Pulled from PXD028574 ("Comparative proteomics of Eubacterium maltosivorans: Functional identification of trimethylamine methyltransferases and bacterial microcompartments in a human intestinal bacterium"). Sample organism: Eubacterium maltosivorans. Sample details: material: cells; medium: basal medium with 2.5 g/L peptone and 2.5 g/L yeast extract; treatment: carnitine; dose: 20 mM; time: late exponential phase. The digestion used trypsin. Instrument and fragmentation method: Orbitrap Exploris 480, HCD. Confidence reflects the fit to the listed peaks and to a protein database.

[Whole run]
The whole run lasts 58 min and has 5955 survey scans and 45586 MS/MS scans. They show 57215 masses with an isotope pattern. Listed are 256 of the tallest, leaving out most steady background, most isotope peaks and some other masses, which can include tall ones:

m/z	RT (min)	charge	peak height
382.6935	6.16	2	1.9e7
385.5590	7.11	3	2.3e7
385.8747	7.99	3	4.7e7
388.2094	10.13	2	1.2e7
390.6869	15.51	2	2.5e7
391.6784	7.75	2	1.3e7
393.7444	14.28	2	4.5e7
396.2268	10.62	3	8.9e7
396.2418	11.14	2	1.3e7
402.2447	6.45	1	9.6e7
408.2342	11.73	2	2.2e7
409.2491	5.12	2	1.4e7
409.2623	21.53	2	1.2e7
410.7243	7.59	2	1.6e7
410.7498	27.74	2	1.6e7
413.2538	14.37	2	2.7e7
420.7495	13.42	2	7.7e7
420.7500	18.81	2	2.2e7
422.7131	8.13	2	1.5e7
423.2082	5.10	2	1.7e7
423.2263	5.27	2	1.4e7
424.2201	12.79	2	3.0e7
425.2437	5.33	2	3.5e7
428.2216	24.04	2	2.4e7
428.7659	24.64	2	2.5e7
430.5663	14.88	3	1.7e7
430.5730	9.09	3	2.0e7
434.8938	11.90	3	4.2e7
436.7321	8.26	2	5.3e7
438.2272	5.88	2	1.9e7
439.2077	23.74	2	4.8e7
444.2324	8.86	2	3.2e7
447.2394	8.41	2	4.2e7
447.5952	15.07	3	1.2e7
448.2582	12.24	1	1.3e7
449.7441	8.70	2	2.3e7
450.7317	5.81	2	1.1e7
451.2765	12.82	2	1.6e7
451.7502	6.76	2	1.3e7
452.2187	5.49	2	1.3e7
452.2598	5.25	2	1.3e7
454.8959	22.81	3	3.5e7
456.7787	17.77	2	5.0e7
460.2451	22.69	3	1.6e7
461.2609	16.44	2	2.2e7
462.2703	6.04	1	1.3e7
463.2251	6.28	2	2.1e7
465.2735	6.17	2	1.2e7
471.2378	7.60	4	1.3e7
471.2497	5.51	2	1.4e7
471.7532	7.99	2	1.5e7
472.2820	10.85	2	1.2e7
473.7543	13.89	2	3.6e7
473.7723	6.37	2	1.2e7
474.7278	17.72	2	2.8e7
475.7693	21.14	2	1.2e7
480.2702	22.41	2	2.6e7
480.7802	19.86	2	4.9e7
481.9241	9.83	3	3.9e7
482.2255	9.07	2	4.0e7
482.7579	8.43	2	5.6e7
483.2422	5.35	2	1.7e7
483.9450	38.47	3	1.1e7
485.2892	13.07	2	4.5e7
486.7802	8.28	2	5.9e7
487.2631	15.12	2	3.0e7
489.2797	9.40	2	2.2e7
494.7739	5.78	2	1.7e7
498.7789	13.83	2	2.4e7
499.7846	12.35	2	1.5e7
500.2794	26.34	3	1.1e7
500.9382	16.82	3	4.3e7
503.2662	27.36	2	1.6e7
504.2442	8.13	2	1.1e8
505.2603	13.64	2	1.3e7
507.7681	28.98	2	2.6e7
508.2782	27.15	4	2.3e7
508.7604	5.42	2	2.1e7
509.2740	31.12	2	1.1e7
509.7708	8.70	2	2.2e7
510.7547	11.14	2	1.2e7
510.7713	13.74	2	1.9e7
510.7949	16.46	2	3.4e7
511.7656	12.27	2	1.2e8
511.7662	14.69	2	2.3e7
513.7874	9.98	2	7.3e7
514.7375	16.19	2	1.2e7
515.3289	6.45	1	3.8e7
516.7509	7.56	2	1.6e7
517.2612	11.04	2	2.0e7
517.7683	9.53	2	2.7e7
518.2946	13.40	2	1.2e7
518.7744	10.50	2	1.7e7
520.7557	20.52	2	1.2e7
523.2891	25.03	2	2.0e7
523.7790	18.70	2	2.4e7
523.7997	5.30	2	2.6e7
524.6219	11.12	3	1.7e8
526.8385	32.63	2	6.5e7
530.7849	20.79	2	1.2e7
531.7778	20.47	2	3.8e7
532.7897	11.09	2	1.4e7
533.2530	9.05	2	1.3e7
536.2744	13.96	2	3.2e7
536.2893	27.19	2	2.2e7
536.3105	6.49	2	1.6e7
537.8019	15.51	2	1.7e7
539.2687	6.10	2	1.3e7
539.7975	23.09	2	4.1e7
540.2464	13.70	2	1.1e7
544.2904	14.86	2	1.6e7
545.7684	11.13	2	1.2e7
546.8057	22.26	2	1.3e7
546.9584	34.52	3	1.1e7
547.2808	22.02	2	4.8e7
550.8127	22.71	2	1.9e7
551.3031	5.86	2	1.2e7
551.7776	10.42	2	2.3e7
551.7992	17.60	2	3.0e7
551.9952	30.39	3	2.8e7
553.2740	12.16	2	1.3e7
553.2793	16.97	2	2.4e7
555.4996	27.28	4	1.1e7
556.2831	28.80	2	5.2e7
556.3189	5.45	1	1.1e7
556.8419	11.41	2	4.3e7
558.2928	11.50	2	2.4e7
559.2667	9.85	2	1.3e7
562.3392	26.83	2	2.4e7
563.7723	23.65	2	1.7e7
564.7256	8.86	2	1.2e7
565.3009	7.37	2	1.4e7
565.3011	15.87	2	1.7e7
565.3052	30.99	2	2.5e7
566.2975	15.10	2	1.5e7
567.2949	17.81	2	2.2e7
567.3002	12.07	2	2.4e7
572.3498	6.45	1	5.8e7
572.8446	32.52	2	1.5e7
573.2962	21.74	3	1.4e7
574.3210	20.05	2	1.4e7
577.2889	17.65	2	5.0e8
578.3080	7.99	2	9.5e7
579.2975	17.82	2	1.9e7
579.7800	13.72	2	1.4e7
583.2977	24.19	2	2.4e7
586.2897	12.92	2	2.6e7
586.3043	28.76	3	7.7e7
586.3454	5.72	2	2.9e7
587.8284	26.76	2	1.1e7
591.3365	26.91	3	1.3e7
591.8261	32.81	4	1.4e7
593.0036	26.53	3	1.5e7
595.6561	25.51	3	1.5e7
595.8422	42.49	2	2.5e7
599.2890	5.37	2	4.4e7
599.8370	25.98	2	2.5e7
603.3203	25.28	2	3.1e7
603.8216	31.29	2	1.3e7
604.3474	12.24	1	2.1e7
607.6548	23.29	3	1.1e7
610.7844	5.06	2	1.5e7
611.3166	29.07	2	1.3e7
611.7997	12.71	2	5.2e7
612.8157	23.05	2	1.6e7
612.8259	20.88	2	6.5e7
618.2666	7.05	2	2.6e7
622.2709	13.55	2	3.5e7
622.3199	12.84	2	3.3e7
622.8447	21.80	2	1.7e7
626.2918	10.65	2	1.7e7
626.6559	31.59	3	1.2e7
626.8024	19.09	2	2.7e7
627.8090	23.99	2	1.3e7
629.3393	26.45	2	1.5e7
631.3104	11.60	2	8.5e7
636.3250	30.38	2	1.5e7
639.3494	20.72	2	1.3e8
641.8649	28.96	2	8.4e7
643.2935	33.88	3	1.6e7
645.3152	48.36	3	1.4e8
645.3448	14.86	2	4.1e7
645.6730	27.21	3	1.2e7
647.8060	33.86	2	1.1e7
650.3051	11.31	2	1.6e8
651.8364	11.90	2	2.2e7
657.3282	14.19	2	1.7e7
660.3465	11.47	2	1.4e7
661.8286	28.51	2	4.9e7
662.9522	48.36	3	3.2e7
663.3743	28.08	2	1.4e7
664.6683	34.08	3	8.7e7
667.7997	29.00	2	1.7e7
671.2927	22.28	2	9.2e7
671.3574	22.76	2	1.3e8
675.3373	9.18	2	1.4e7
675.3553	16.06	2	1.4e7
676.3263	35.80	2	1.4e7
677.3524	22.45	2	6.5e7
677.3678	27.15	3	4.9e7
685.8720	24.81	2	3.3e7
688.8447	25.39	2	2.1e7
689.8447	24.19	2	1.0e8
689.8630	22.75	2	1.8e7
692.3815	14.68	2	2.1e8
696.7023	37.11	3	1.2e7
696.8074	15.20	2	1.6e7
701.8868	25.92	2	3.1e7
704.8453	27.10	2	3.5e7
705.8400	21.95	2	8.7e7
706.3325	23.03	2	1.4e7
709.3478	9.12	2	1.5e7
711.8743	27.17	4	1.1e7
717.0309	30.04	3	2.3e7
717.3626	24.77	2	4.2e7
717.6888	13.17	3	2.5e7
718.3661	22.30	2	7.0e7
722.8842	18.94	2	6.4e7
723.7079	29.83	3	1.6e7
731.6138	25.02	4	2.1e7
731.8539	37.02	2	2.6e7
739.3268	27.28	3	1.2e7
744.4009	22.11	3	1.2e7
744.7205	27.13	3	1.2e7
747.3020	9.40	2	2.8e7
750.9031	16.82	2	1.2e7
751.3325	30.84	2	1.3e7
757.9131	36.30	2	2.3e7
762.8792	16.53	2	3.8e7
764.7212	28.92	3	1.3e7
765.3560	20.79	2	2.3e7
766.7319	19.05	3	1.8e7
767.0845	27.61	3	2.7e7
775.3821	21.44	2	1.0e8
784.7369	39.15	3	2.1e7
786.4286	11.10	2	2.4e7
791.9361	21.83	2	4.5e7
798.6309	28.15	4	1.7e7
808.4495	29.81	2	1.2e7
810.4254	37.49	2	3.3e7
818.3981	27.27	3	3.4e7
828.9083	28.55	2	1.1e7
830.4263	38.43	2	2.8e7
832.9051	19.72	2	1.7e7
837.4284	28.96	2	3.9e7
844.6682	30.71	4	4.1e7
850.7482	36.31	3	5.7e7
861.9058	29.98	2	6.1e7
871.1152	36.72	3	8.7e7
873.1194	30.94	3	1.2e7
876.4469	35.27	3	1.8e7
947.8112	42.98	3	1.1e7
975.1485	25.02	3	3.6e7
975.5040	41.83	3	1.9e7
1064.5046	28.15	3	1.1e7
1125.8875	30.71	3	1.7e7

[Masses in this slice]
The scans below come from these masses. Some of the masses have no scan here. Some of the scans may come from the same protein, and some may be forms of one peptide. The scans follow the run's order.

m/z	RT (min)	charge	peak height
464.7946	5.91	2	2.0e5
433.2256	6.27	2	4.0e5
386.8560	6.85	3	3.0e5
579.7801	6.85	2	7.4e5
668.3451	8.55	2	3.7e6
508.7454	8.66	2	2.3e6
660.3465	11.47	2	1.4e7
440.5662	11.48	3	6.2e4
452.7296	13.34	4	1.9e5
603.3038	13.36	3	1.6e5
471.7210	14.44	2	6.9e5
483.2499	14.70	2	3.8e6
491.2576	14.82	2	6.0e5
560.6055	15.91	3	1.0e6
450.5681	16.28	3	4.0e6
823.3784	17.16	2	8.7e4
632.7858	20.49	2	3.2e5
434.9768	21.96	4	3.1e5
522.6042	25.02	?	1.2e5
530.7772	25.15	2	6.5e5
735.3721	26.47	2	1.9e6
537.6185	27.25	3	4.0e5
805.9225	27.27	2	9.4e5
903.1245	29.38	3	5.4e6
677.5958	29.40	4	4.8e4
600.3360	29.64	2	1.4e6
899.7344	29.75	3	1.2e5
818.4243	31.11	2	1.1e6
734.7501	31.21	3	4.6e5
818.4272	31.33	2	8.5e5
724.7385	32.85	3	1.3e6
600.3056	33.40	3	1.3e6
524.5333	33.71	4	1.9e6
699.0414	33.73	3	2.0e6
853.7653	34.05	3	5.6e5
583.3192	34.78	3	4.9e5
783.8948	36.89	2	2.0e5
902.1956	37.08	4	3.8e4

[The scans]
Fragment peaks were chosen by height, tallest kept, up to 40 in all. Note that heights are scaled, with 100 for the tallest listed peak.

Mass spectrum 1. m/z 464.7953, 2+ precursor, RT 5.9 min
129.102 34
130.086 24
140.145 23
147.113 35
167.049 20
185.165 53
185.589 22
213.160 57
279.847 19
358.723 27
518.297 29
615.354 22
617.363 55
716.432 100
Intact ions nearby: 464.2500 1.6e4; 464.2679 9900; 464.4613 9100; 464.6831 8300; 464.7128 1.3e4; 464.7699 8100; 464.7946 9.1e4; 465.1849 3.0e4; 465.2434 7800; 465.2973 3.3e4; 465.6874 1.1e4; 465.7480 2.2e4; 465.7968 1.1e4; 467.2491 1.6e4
Putative peptide: VLVVAKGDK (near certain, 99%)
Assigned peaks: 716.43 [y7]; 213.16 [b2]; 617.36 [y6]; 185.17 [a2]; 147.11 [y1]; 129.10 [y1-H2O]; 518.30 [y5]; 358.72 [y7++]; 130.09 [y1-NH3]

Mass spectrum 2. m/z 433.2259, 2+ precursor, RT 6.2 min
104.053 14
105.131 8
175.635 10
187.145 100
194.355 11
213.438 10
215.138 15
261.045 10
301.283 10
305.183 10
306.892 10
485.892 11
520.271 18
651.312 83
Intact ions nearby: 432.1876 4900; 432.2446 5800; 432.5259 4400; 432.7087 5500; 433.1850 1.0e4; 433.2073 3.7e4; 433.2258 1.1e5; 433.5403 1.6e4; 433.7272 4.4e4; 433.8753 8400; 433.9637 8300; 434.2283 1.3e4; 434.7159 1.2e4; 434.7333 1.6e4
Putative peptide: TLMTNASK (very likely, 90%)
Assigned peaks: 187.15 [a2]; 651.31 [y6]; 520.27 [y5]; 215.14 [b2]; 104.05 [M immonium]; 305.18 [y3]

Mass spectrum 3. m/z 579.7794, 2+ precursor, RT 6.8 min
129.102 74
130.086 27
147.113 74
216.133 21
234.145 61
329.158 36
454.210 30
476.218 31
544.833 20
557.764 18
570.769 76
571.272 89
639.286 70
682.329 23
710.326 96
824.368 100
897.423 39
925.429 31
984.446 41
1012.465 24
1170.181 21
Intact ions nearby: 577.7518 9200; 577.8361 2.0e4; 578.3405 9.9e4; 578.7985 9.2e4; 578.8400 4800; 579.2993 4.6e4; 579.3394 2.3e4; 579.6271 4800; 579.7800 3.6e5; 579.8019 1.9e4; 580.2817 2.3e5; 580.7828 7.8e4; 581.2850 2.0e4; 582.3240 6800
Putative peptide: RGDFYANTSK (near certain, 99%)
Assigned peaks: 824.37 [b7]; 710.33 [b6]; 571.27 [parent-NH3++]; 570.77 [parent-H2O++]; 129.10 [y1-H2O]; 147.11 [y1]; 639.29 [b5]; 234.15 [y2]; 984.45 [y9-H2O]; 897.42 [a8]; 329.16 [b3]; 925.43 [b8]; 476.22 [b4]; 454.21 [b8-H2O++]; 130.09 [y1-NH3]; 1012.47 [b9]; 682.33 [a6]; 216.13 [y2-H2O]

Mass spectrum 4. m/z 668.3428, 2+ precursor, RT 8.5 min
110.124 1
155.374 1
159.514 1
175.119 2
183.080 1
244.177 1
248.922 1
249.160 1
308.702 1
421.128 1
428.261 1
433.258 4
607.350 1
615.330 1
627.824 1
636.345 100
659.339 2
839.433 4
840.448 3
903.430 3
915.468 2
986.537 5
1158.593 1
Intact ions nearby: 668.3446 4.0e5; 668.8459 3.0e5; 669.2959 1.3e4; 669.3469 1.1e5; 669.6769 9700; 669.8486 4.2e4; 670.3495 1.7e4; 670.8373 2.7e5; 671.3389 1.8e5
Putative peptide: LYRPANEAVM(ox)R (very likely, 90%)
Assigned peaks: 636.35 [parent-CH4SO++]; 839.43 [y8-CH4SO]; 433.26 [b3]; 903.43 [y8]; 175.12 [y1]; 659.34 [parent-H2O++]; 915.47 [b8]; 249.16 [a2]; 428.26 [y4-CH4SO]

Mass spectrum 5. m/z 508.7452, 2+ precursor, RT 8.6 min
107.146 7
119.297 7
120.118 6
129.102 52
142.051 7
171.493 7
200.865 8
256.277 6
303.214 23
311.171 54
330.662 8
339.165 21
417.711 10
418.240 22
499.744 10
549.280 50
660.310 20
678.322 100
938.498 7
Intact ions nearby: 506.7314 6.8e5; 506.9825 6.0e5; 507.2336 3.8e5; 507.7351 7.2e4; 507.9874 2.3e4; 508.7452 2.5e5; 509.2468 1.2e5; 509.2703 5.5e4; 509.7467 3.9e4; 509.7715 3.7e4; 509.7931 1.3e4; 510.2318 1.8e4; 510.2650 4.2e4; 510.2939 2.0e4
Putative peptide: (pyro)-QAGVEMDRK (near certain, 99%)
Assigned peaks: 678.32 [y5]; 311.17 [a4]; 129.10 [y1-H2O]; 549.28 [y4]; 303.21 [y2]; 418.24 [y3]; 339.17 [b4]; 660.31 [y5-H2O]; 417.71 [y7++]; 499.74 [parent-H2O++]; 330.66 [y5-H2O++]

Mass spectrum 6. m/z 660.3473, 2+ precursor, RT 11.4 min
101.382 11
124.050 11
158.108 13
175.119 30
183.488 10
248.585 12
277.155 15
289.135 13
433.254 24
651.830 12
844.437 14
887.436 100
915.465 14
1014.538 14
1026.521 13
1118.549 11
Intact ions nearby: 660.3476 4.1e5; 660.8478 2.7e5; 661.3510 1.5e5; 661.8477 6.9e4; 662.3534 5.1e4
Relative to scan 4, this peptide measures about 15.99 Da lighter. Recurring here: that scan's b3, b8 and y1. Shifted by that mass: that scan's y8 to 887.44.
Putative peptide: LYRPANEAVMR (near certain, 99%)
Assigned peaks: 887.44 [y8]; 175.12 [y1]; 433.25 [b3]; 277.16 [b2]; 844.44 [b7]; 1014.54 [b9]; 915.47 [b8]; 289.14 [y2-NH3]; 1026.52 [y9-NH3]; 651.83 [parent-NH3++]

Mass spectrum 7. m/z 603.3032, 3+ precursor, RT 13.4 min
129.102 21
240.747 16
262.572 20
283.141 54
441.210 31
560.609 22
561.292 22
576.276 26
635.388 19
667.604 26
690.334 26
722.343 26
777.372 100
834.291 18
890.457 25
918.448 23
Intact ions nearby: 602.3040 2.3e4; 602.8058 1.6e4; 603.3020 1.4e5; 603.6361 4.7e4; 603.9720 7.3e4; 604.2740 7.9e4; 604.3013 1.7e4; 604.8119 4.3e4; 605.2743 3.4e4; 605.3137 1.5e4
Putative peptide: KHVYFNELSEEEKR (very likely, 90%)
Assigned peaks: 777.37 [y6]; 722.34 [y11++]; 690.33 [y5]; 890.46 [y7]; 918.45 [b7]; 561.29 [y4]; 560.61 [y13+++]

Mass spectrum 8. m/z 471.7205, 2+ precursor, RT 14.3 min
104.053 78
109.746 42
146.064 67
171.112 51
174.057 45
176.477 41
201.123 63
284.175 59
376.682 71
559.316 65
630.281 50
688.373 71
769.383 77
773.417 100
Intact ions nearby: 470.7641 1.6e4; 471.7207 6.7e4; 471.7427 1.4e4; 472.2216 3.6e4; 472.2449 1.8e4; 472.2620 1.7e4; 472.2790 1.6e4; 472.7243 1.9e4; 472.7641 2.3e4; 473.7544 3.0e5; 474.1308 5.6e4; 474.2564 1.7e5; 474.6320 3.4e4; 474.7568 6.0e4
Putative peptide: (ac)-MQELDHK (likely, 75%)
Assigned peaks: 104.05 [M immonium]; 769.38 [y6]; 376.68 [y6-NH3++]; 146.06 [a1]; 284.18 [y2]; 174.06 [b1]

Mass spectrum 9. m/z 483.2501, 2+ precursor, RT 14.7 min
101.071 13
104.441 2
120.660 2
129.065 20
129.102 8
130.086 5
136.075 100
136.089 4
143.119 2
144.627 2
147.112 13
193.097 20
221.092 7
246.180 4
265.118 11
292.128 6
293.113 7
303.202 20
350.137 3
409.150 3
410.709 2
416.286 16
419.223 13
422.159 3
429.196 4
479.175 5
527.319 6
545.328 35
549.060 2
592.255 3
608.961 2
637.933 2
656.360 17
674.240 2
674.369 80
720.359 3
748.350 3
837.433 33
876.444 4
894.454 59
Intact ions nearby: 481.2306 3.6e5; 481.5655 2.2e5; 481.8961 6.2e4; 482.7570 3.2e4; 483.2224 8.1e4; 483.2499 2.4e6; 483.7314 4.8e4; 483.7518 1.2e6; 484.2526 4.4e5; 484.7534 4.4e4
Putative peptide: AGYEELGVK (near certain, 99%)
Assigned peaks: 136.08 [Y immonium]; 674.37 [y6]; 894.45 [y8]; 545.33 [y5]; 837.43 [y7]; 129.07 [b2]; 193.10 [GY-CO internal]; 303.20 [y3]; 656.36 [y6-H2O]; 416.29 [y4]; 147.11 [y1]; 419.22 [y7++]; 101.07 [a2]; 265.12 [YE-CO internal]; 129.10 [y1-H2O]; 221.09 [GY internal]; 293.11 [YE internal]; 292.13 [b3]; 527.32 [y5-H2O]; 130.09 [y1-NH3]; 479.18 [GYEE internal]; 429.20 [EELG internal]; 246.18 [y2]; 876.44 [y8-H2O]; 410.71 [y7-NH3++]

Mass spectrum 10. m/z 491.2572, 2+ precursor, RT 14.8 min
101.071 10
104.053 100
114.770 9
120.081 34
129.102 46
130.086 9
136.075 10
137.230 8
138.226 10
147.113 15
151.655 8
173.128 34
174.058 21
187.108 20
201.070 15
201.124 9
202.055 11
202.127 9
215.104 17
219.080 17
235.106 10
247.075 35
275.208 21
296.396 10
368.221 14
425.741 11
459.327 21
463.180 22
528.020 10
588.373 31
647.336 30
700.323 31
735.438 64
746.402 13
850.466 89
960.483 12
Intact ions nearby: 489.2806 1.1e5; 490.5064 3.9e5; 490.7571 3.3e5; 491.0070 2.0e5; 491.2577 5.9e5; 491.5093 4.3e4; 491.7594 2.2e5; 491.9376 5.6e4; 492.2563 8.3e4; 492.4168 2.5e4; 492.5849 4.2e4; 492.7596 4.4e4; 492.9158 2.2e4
Putative peptide: MDFEAIKK (near certain, 99%)
Assigned peaks: 104.05 [M immonium]; 850.47 [y7]; 735.44 [y6]; 129.10 [y1-H2O]; 247.08 [b2]; 120.08 [F immonium]; 588.37 [y5]; 463.18 [DFEA internal]; 275.21 [y2]; 459.33 [y4]; 219.08 [a2]; 147.11 [y1]; 368.22 [y6++]; 425.74 [y7++]; 130.09 [y1-NH3]

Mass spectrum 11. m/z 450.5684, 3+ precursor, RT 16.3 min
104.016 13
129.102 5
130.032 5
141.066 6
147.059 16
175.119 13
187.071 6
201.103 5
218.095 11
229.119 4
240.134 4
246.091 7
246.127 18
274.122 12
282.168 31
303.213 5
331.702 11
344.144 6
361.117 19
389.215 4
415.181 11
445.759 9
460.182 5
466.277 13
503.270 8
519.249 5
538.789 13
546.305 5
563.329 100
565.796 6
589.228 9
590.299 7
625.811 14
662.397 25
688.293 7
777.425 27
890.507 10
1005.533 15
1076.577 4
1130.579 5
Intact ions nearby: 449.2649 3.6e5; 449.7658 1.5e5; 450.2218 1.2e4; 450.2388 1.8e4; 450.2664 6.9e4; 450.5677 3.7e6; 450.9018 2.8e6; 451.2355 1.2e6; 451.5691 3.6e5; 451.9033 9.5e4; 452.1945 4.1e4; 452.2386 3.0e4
Putative peptide: VC(pam)ADLDVPYKR (likely, 75%)
Assigned peaks: 563.33 [y4]; 282.17 [y4++]; 777.43 [y6]; 662.40 [y5]; 361.12 [C(pam)AD internal]; 246.13 [a2]; 1005.53 [y8]; 625.81 [y10++]; 175.12 [y1]; 538.79 [y9++]; 466.28 [y3]; 274.12 [b2]; 331.70 [y5++]; 218.10 [C(pam)A-CO internal]; 415.18 [ADLD internal]; 890.51 [y7]; 445.76 [y7++]; 503.27 [y8++]; 688.29 [b6]; 246.09 [C(pam)A internal]; 344.14 [DLD internal]; 187.07 [AD internal]; 460.18 [b4]; 546.31 [y4-NH3]; 303.21 [y2]; 229.12 [DL internal]; 1076.58 [y9]; 389.22 [y6++]

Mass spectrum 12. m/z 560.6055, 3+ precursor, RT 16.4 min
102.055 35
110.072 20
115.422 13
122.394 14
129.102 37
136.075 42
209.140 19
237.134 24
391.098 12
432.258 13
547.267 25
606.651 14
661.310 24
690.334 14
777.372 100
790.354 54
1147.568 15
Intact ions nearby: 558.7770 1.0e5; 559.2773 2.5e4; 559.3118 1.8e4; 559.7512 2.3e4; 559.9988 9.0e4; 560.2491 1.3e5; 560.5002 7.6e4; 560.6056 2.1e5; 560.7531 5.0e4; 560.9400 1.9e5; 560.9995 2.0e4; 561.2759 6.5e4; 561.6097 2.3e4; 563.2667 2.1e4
Against scan 7, this peptide measures about 128.09 Da lighter. Recurring here: scan 7's y5 and y6. Moved by the same mass: that scan's b7 to 790.35 (b6 here).
Putative peptide: HVYFNELSEEEKR (near certain, 99%)
Assigned peaks: 777.37 [y6]; 790.35 [b6]; 136.08 [Y immonium]; 102.06 [E immonium]; 547.27 [b4]; 237.13 [b2]; 661.31 [b5]; 110.07 [H immonium]; 209.14 [a2]; 690.33 [y5]; 432.26 [y3]

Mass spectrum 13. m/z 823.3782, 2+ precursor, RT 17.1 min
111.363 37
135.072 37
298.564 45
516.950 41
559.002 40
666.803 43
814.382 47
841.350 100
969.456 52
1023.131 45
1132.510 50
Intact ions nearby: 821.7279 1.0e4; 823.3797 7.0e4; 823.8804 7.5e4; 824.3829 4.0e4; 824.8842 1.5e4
Putative peptide: ALEEAYKGMYGEER (very likely, 90%)
Assigned peaks: 841.35 [y7]; 969.46 [y8]; 1132.51 [y9]; 814.38 [parent-H2O++]; 666.80 [y11++]

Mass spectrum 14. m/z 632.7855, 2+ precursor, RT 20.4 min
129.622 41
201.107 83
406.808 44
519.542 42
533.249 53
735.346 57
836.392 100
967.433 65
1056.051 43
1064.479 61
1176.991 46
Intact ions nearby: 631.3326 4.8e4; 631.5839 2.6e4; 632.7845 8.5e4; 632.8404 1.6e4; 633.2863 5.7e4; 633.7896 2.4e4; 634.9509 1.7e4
Putative peptide: AEPMTYAYYR (very likely, 90%)
Assigned peaks: 836.39 [y6]; 967.43 [y7]; 1064.48 [y8]; 735.35 [y5]

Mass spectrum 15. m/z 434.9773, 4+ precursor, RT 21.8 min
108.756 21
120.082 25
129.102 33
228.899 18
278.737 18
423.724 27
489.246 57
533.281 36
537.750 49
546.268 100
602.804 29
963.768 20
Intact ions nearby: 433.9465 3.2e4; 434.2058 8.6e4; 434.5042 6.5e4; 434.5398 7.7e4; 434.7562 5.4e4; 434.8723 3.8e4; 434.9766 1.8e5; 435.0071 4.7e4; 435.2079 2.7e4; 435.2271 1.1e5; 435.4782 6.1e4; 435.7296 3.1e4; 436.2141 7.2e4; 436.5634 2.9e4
Putative peptide: QRTFLNMSRDELAR (very likely, 90%)
Assigned peaks: 546.27 [y9++]; 489.25 [y8++]; 537.75 [y9-NH3++]; 533.28 [b4]; 602.80 [y10++]; 423.72 [y7++]; 120.08 [F immonium]

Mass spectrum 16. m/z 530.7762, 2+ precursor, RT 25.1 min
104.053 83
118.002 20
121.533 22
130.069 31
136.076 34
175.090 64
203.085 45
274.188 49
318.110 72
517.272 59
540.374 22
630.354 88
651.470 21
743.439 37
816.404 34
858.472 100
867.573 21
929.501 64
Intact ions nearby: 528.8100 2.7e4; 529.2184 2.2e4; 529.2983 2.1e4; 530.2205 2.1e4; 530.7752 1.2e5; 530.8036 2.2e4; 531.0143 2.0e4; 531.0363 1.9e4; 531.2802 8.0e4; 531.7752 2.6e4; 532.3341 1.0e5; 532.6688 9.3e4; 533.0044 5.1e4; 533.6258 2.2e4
Putative peptide: MADILQDVR (near certain, 99%)
Assigned peaks: 858.47 [y7]; 630.35 [y5]; 104.05 [M immonium]; 318.11 [b3]; 929.50 [y8]; 175.09 [a2]; 517.27 [y4]; 274.19 [y2]; 203.09 [b2]; 743.44 [y6]

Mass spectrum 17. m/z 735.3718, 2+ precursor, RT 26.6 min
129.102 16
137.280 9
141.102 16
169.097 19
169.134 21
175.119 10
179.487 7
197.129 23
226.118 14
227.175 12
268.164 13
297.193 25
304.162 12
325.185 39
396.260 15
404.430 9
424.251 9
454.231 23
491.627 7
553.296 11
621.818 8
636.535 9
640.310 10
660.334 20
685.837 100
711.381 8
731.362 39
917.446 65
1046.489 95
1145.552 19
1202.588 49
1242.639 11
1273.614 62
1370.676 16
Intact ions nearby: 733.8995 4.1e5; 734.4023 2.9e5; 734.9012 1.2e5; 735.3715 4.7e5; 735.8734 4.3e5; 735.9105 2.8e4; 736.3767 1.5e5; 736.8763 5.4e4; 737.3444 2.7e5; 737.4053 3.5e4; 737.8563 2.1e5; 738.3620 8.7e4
Putative peptide: VPAGVEWANIEER (near certain, 99%)
Assigned peaks: 685.84 [y12++]; 1046.49 [y8]; 917.45 [y7]; 1273.61 [y11]; 1202.59 [y10]; 325.19 [b4]; 731.36 [y6]; 297.19 [a4]; 454.23 [PAGVE internal]; 197.13 [b2]; 169.13 [a2]; 660.33 [y5]; 169.10 [PA internal]; 1145.55 [y9]; 1370.68 [y12]; 141.10 [PA-CO internal]; 396.26 [a5]; 226.12 [PAG internal]; 268.16 [b3]; 304.16 [y2]; 553.30 [b6]; 640.31 [PAGVEW internal]; 175.12 [y1]; 424.25 [b5]

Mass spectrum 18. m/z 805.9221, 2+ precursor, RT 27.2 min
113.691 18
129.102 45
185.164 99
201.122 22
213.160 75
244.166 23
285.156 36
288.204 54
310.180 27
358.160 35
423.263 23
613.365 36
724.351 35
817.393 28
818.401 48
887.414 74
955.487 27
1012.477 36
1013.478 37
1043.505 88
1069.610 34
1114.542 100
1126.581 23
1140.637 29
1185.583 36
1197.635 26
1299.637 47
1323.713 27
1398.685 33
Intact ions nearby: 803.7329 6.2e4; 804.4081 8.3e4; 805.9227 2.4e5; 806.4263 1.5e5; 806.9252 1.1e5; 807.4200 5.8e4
Putative peptide: IVVNAAGVYADDIYK (near certain, 99%)
Assigned peaks: 1114.54 [y10]; 185.16 [a2]; 1043.51 [y9]; 213.16 [b2]; 887.41 [y7]; 1299.64 [y12]; 129.10 [y1-H2O]; 1185.58 [y11]; 285.16 [VNA internal]; 724.35 [y6]; 1398.69 [y13]; 310.18 [y2]; 423.26 [y3]

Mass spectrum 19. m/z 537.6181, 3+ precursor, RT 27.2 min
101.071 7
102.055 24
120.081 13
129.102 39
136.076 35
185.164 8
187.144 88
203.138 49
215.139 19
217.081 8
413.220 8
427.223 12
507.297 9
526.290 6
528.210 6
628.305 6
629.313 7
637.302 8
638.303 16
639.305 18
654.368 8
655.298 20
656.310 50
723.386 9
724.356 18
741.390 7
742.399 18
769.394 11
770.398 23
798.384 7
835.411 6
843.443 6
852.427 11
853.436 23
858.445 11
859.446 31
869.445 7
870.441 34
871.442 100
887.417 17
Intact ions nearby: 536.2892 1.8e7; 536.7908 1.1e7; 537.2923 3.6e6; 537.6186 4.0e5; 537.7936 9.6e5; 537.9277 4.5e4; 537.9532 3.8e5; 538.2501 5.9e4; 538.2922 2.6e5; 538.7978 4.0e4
Putative peptide: IVVNAAGVYADDIYK (toss-up, 60%)
Assigned peaks: 129.10 [y1-H2O]; 136.08 [Y immonium]; 724.36 [y6]; 887.42 [y7]; 185.16 [a2]

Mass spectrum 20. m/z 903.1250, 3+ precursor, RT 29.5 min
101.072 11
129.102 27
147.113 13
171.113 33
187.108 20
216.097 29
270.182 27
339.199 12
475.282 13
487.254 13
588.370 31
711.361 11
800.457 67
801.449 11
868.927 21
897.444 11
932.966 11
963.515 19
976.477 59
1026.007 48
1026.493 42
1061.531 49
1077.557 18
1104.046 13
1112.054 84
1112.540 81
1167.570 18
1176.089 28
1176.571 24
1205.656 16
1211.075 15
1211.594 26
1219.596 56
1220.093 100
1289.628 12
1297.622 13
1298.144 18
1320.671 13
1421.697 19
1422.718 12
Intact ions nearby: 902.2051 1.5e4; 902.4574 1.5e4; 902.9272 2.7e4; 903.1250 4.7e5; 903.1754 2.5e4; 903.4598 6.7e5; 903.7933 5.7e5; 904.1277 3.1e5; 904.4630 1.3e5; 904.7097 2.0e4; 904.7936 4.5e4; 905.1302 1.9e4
Putative peptide: LGVSQTAVSQWETDKNYPDINTIK (near certain, 99%)
Assigned peaks: 1220.09 [y21++ 13C]; 1112.05 [y19++]; 800.46 [y7]; 976.48 [y16++]; 1219.60 [y21++]; 1061.53 [y18++]; 1026.01 [y17++]; 171.11 [b2]; 588.37 [y5]; 216.10 [SQ internal]; 1176.09 [y20++]; 270.18 [b3]; 129.10 [y1-H2O]; 868.93 [y14++]; 187.11 [VS internal]; 963.52 [y8]; 1167.57 [y20-NH3++]; 1077.56 [y9]; 1205.66 [y10]; 1211.08 [y21-NH3++]; 147.11 [y1]; 1297.62 [y23++]; 1320.67 [y11]; 475.28 [y4]; 339.20 [b4-H2O]; 711.36 [y12++]; 101.07 [Q immonium]; 897.44 [parent-NH3+++]; 932.97 [y15++]

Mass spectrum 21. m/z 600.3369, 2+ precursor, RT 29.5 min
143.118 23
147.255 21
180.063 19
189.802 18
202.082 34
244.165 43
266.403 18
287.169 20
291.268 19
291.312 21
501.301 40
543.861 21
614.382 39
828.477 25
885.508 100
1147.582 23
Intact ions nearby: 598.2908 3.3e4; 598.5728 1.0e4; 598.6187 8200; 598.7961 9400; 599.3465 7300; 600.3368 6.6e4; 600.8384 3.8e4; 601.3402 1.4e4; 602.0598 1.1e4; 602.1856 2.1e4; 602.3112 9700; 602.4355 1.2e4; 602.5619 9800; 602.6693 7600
Putative peptide: SGGLGDVIGSLPK (near certain, 99%)
Assigned peaks: 885.51 [y9]; 244.17 [y2]; 501.30 [y5]; 614.38 [y6]; 202.08 [b3]; 828.48 [y8]

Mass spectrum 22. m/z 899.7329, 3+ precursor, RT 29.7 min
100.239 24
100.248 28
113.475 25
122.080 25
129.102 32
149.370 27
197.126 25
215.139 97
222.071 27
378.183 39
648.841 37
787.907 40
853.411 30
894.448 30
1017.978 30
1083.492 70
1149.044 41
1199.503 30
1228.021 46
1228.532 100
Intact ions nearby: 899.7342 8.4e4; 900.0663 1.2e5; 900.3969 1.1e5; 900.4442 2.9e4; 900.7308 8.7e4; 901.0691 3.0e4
Putative peptide: ELGCEMDDVMYDSKDKAYILC(pam)GK (long shot, 35%)
Assigned peaks: 1228.53 [y21++ 13C]; 215.14 [a2]; 1083.49 [y18++]; 1228.02 [y21++]; 787.91 [y13++]; 378.18 [y3]; 648.84 [y11++]; 129.10 [y1-H2O]; 894.45 [y15-NH3++]; 853.41 [y14++]; 1017.98 [y17++]; 1199.50 [y20++]

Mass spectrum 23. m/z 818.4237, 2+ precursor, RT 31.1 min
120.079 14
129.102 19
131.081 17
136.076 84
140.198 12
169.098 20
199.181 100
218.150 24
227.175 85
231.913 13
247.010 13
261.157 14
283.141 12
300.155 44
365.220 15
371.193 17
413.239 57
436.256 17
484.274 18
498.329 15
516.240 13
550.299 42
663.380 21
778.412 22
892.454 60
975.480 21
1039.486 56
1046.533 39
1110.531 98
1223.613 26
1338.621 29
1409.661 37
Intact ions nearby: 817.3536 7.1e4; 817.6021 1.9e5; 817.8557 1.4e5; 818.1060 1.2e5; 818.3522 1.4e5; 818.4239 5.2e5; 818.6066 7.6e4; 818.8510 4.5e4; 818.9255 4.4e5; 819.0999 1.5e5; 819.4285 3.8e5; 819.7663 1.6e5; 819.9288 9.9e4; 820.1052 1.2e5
Putative peptide: ILADLAM(ox)NDINAFAK (near certain, 99%)
Assigned peaks: 199.18 [a2]; 1110.53 [y10]; 227.18 [b2]; 892.45 [y8]; 413.24 [b4]; 1039.49 [y9]; 300.16 [LAD internal]; 550.30 [y5]; 1046.53 [y10-CH4SO]; 1409.66 [y13]; 1338.62 [y12]; 1223.61 [y11]; 218.15 [y2]; 778.41 [y7]; 663.38 [y6]; 129.10 [y1-H2O]; 436.26 [y4]; 371.19 [ADLA internal]; 365.22 [y3]; 120.08 [F immonium]

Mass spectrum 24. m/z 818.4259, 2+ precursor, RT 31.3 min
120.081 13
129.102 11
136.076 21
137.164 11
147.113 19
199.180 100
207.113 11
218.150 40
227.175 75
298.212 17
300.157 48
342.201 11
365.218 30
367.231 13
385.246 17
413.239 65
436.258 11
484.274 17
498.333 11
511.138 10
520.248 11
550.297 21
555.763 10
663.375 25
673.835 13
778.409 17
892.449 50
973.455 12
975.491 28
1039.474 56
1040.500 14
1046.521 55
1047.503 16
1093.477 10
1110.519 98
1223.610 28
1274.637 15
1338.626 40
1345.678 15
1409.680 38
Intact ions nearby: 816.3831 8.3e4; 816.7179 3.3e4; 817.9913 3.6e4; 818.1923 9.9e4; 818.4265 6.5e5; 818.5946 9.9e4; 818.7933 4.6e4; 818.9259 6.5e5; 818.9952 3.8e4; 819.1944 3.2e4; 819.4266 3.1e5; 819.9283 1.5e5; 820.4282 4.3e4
The same precursor as scan 23 and at about the same time. The peaks in common include that scan's y6, y7, y8, y9, y10, y11, y12 and y13.
Putative peptide: ILADLAM(ox)NDINAFAK (near certain, 99%)
Assigned peaks: 199.18 [a2]; 1110.52 [y10]; 227.18 [b2]; 413.24 [b4]; 1039.47 [y9]; 1046.52 [y10-CH4SO]; 892.45 [y8]; 300.16 [LAD internal]; 218.15 [y2]; 1338.63 [y12]; 1409.68 [y13]; 365.22 [y3]; 1223.61 [y11]; 975.49 [y9-CH4SO]; 663.38 [y6]; 550.30 [y5]; 147.11 [y1]; 298.21 [b3]; 385.25 [a4]; 778.41 [y7]; 1345.68 [y13-CH4SO]; 1274.64 [y12-CH4SO]; 120.08 [F immonium]; 973.46 [b9]; 129.10 [y1-H2O]; 520.25 [y9++]; 436.26 [y4]; 555.76 [y10++]

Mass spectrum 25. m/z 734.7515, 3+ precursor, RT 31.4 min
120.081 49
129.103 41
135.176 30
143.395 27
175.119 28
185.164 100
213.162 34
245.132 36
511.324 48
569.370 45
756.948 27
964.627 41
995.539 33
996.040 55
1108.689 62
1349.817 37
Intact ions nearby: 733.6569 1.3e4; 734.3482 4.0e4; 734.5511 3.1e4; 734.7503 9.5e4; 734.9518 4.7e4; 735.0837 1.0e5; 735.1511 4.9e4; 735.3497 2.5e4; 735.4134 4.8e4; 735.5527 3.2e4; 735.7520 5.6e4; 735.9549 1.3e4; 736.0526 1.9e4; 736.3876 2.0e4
Putative peptide: IVFDNTYAGLSGPAVKPIALR (very likely, 90%)
Assigned peaks: 185.16 [a2]; 1108.69 [y11]; 996.04 [y19++ 13C]; 120.08 [F immonium]; 511.32 [y10++]; 569.37 [y5]; 964.63 [y9]; 1349.82 [y14]; 213.16 [b2]; 995.54 [y19++]; 175.12 [y1]; 756.95 [y15++]

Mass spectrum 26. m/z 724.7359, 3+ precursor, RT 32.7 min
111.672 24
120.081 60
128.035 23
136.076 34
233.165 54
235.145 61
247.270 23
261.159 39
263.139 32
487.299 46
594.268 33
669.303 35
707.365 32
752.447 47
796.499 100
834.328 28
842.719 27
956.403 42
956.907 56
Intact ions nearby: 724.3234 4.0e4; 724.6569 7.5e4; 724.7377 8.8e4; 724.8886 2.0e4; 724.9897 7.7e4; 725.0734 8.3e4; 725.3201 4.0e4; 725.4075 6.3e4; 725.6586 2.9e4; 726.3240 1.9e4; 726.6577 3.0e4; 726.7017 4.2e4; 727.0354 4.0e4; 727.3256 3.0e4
Putative peptide: YVFMQPNGVLVQPLVPSKR (toss-up, 60%)
Assigned peaks: 796.50 [y7]; 235.15 [a2]; 120.08 [F immonium]; 752.45 [y14++]; 487.30 [y4]; 669.30 [b5]; 136.08 [Y immonium]; 263.14 [b2]

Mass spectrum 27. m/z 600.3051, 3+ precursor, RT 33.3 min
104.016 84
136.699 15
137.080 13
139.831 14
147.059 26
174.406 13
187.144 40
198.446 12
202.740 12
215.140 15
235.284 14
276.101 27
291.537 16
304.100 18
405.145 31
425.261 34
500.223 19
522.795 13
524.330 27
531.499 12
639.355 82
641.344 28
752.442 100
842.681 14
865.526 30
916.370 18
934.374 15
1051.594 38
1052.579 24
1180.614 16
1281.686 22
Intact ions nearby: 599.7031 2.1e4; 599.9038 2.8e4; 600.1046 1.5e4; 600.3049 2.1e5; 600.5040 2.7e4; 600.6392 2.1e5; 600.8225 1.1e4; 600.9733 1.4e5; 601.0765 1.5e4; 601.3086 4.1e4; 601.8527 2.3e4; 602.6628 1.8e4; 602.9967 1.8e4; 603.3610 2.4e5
Putative peptide: C(pam)ETITEGEILDVIHR (likely, 75%)
Assigned peaks: 752.44 [y6]; 639.36 [y5]; 187.14 [TI-CO internal]; 1051.59 [y9]; 425.26 [y3]; 405.15 [b3]; 865.53 [y7]; 641.34 [y11++]; 524.33 [y4]; 276.10 [a2]; 147.06 [a1]; 1281.69 [y11]; 500.22 [b4-H2O]; 916.37 [b8-H2O]; 304.10 [b2]; 1180.61 [y10]; 215.14 [TI internal]; 934.37 [b8]

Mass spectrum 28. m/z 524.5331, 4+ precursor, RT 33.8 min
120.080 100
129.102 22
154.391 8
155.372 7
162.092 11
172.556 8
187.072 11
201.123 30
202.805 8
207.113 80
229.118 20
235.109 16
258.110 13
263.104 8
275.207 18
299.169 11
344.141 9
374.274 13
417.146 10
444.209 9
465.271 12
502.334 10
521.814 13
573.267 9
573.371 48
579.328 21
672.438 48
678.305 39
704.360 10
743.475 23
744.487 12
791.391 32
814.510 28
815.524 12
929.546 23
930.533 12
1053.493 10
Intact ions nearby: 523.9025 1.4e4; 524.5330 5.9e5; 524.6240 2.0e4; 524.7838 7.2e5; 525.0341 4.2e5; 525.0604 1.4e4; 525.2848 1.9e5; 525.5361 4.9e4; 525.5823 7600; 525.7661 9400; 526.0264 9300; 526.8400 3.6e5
Putative peptide: SFDKAELFDLDAAVAQVKK (near certain, 99%)
Assigned peaks: 120.08 [F immonium]; 207.11 [a2]; 672.44 [y6]; 573.37 [y5]; 678.31 [b6]; 791.39 [b7]; 201.12 [DL-CO internal]; 814.51 [y8]; 929.55 [y9]; 743.48 [y7]; 129.10 [y1-H2O]; 579.33 [y11++]; 229.12 [DL internal]; 275.21 [y2]; 235.11 [b2]; 374.27 [y3]; 521.81 [y10++]; 465.27 [y9++]; 187.07 [DA internal]; 299.17 [VAQ internal]; 502.33 [y4]; 1053.49 [b9]; 444.21 [DKAE internal]; 344.14 [DLD internal]; 263.10 [FD internal]

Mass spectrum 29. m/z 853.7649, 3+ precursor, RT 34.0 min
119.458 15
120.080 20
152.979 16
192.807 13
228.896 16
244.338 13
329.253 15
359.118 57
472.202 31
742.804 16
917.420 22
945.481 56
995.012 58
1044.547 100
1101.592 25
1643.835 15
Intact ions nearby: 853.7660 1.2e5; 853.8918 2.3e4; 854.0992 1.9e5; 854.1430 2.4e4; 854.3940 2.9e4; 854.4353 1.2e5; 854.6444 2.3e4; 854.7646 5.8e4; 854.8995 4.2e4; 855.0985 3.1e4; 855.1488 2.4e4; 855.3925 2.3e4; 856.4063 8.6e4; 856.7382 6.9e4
Putative peptide: DNEIVVYTRVPAGVEWANIEER (toss-up, 60%)
Assigned peaks: 1044.55 [y18++]; 995.01 [y17++]; 359.12 [b3]; 945.48 [y16++]; 472.20 [b4]; 917.42 [b8-NH3]

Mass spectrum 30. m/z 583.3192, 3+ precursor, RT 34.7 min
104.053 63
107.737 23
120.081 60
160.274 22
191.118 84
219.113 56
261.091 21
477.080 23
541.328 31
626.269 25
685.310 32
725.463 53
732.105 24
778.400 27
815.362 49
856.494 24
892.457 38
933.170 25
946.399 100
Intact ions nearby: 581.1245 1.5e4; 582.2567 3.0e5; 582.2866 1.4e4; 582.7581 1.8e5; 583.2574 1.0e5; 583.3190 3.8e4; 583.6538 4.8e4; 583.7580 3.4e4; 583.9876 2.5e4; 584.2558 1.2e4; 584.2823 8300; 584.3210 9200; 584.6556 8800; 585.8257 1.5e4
Putative peptide: KILADLAMNDINAFAK (very likely, 90%)
Assigned peaks: 104.05 [M immonium]; 120.08 [F immonium]; 725.46 [b7]; 892.46 [y8]; 541.33 [b5]; 778.40 [y7]; 856.49 [b8]

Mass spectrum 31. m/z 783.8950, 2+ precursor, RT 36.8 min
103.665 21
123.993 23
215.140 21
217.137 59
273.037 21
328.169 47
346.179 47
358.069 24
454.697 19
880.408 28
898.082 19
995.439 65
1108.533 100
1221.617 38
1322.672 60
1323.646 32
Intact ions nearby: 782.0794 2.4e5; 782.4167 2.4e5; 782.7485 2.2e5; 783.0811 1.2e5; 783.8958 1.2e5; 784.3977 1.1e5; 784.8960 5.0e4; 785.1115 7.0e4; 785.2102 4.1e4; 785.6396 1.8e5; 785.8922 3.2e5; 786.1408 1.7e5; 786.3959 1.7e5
Putative peptide: MITIIDFNEDLSR (very likely, 90%)
Assigned peaks: 1108.53 [y9]; 995.44 [y8]; 1322.67 [y11]; 217.14 [a2]; 328.17 [b3-H2O]; 346.18 [b3]; 1221.62 [y10]; 880.41 [y7]; 215.14 [IT internal]

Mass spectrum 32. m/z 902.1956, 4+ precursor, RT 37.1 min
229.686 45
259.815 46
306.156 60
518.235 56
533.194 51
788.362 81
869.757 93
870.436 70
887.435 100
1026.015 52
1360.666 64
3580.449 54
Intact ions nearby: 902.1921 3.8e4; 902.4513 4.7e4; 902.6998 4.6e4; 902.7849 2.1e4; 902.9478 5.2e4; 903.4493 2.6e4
Putative peptide: TGSLVVAHTEHEMMKLHELYQNGLVNGVPDMR (toss-up, 60%)
Assigned peaks: 887.44 [y8]; 788.36 [y7]; 306.16 [y2]; 518.24 [y4]

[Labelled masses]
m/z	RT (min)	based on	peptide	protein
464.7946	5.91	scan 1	VLVVAKGDK	rplA
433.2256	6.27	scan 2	TLMTNASK	glgA
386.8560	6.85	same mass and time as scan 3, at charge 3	RGDFYANTSK	XRE family transcriptional regulator (A0A4P9C5X8)
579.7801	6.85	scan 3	RGDFYANTSK	XRE family transcriptional regulator (A0A4P9C5X8)
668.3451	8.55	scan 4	LYRPANEAVM(ox)R	rplT
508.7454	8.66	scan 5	(pyro)-QAGVEMDRK	rplT
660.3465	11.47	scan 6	LYRPANEAVMR	rplT
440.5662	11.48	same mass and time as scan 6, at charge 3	LYRPANEAVMR	rplT
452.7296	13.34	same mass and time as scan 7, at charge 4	KHVYFNELSEEEKR	FAD/NAD(P)-binding oxidoreductase (A0A4P9C7A4)
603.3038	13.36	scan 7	KHVYFNELSEEEKR	FAD/NAD(P)-binding oxidoreductase (A0A4P9C7A4)
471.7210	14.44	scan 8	(ac)-MQELDHK (uncertain)	XRE family transcriptional regulator (A0A4P9CA74), if the peptide is right
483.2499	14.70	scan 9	AGYEELGVK	XRE family transcriptional regulator (A0A4P9C5X8)
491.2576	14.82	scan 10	MDFEAIKK	YgeY family selenium metabolism-linked hydrolase (A0A2A5TGH4)
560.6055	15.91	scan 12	HVYFNELSEEEKR	FAD/NAD(P)-binding oxidoreductase (A0A4P9C7A4)
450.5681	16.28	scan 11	VC(pam)ADLDVPYKR (uncertain)	FAD/NAD(P)-binding oxidoreductase (A0A4P9C7A4), if the peptide is right
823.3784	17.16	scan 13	ALEEAYKGMYGEER	YgeY family selenium metabolism-linked hydrolase (A0A2A5TGH4)
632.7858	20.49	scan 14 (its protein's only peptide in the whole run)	AEPMTYAYYR	Flavin reductase (A0A4P9C682) (rests on one peptide)
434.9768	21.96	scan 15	QRTFLNMSRDELAR	XRE family transcriptional regulator (A0A4P9CA74)
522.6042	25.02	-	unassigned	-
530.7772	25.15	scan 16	MADILQDVR	YgeY family selenium metabolism-linked hydrolase (A0A2A5TGH4)
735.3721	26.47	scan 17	VPAGVEWANIEER	XRE family transcriptional regulator (A0A4P9C5X8)
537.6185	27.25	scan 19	IVVNAAGVYADDIYK (uncertain)	FAD/NAD(P)-binding oxidoreductase (A0A4P9C7A4), if the peptide is right
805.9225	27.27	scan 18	IVVNAAGVYADDIYK	FAD/NAD(P)-binding oxidoreductase (A0A4P9C7A4)
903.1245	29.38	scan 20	LGVSQTAVSQWETDKNYPDINTIK	XRE family transcriptional regulator (A0A4P9C5X8)
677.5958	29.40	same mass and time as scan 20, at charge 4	LGVSQTAVSQWETDKNYPDINTIK	XRE family transcriptional regulator (A0A4P9C5X8)
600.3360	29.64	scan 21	SGGLGDVIGSLPK	glgA
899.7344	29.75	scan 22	ELGCEMDDVMYDSKDKAYILC(pam)GK (only a guess)	FAD/NAD(P)-binding oxidoreductase (A0A4P9C7A4), if the peptide is right
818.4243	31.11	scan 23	ILADLAM(ox)NDINAFAK	rplT
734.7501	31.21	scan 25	IVFDNTYAGLSGPAVKPIALR	pyrD
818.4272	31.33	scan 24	ILADLAM(ox)NDINAFAK	rplT
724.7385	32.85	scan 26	YVFMQPNGVLVQPLVPSKR (uncertain)	XRE family transcriptional regulator (A0A4P9C5X8), if the peptide is right
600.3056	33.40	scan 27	C(pam)ETITEGEILDVIHR (uncertain)	FAD/NAD(P)-binding oxidoreductase (A0A4P9C7A4), if the peptide is right
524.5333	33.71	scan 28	SFDKAELFDLDAAVAQVKK	rplA
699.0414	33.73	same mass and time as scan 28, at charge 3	SFDKAELFDLDAAVAQVKK	rplA
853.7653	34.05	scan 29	DNEIVVYTRVPAGVEWANIEER (uncertain)	XRE family transcriptional regulator (A0A4P9C5X8), if the peptide is right
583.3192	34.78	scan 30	KILADLAMNDINAFAK	rplT
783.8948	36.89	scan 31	MITIIDFNEDLSR	glgA
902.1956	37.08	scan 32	TGSLVVAHTEHEMMKLHELYQNGLVNGVPDMR (uncertain)	FAD/NAD(P)-binding oxidoreductase (A0A4P9C7A4), if the peptide is right

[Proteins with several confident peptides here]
- Scans 1 and 28: 2 peptides of Large ribosomal subunit protein uL1 (rplA, A0A4P9CC81). These scans cover residues 13-31 and 74-82 of its 229 residues.
- Scans 2, 21 and 31: 3 peptides of Glycogen synthase (glgA, A0A4P9C9Y1). These scans cover residues 19-31, 347-359 and 446-453 of its 477 residues.
- Scans 3, 9, 17 and 20: 4 peptides of XRE family transcriptional regulator (CPZ25_005370, A0A4P9C5X8). These scans cover residues 22-45, 78-99 and 172-181 of its 197 residues. Scans 26 and 29 may belong here too.
- Scans 4, 5, 6, 23, 24 and 30: 4 peptides of Large ribosomal subunit protein bL20 (rplT, A0A4P9C512). These scans cover residues 31-41 and 85-108 of its 118 residues.
- Scans 7, 12 and 18: 3 peptides of FAD/NAD(P)-binding oxidoreductase (CPZ25_007855, A0A4P9C7A4). These scans cover residues 195-209 and 385-398 of its 495 residues. Scans 11, 19, 22, 27 and 32 may belong here too.
- Scans 10, 13 and 16: 3 peptides of YgeY family selenium metabolism-linked hydrolase (CPZ25_004560, A0A2A5TGH4). These scans cover residues 3-10, 213-221 and 350-363 of its 438 residues.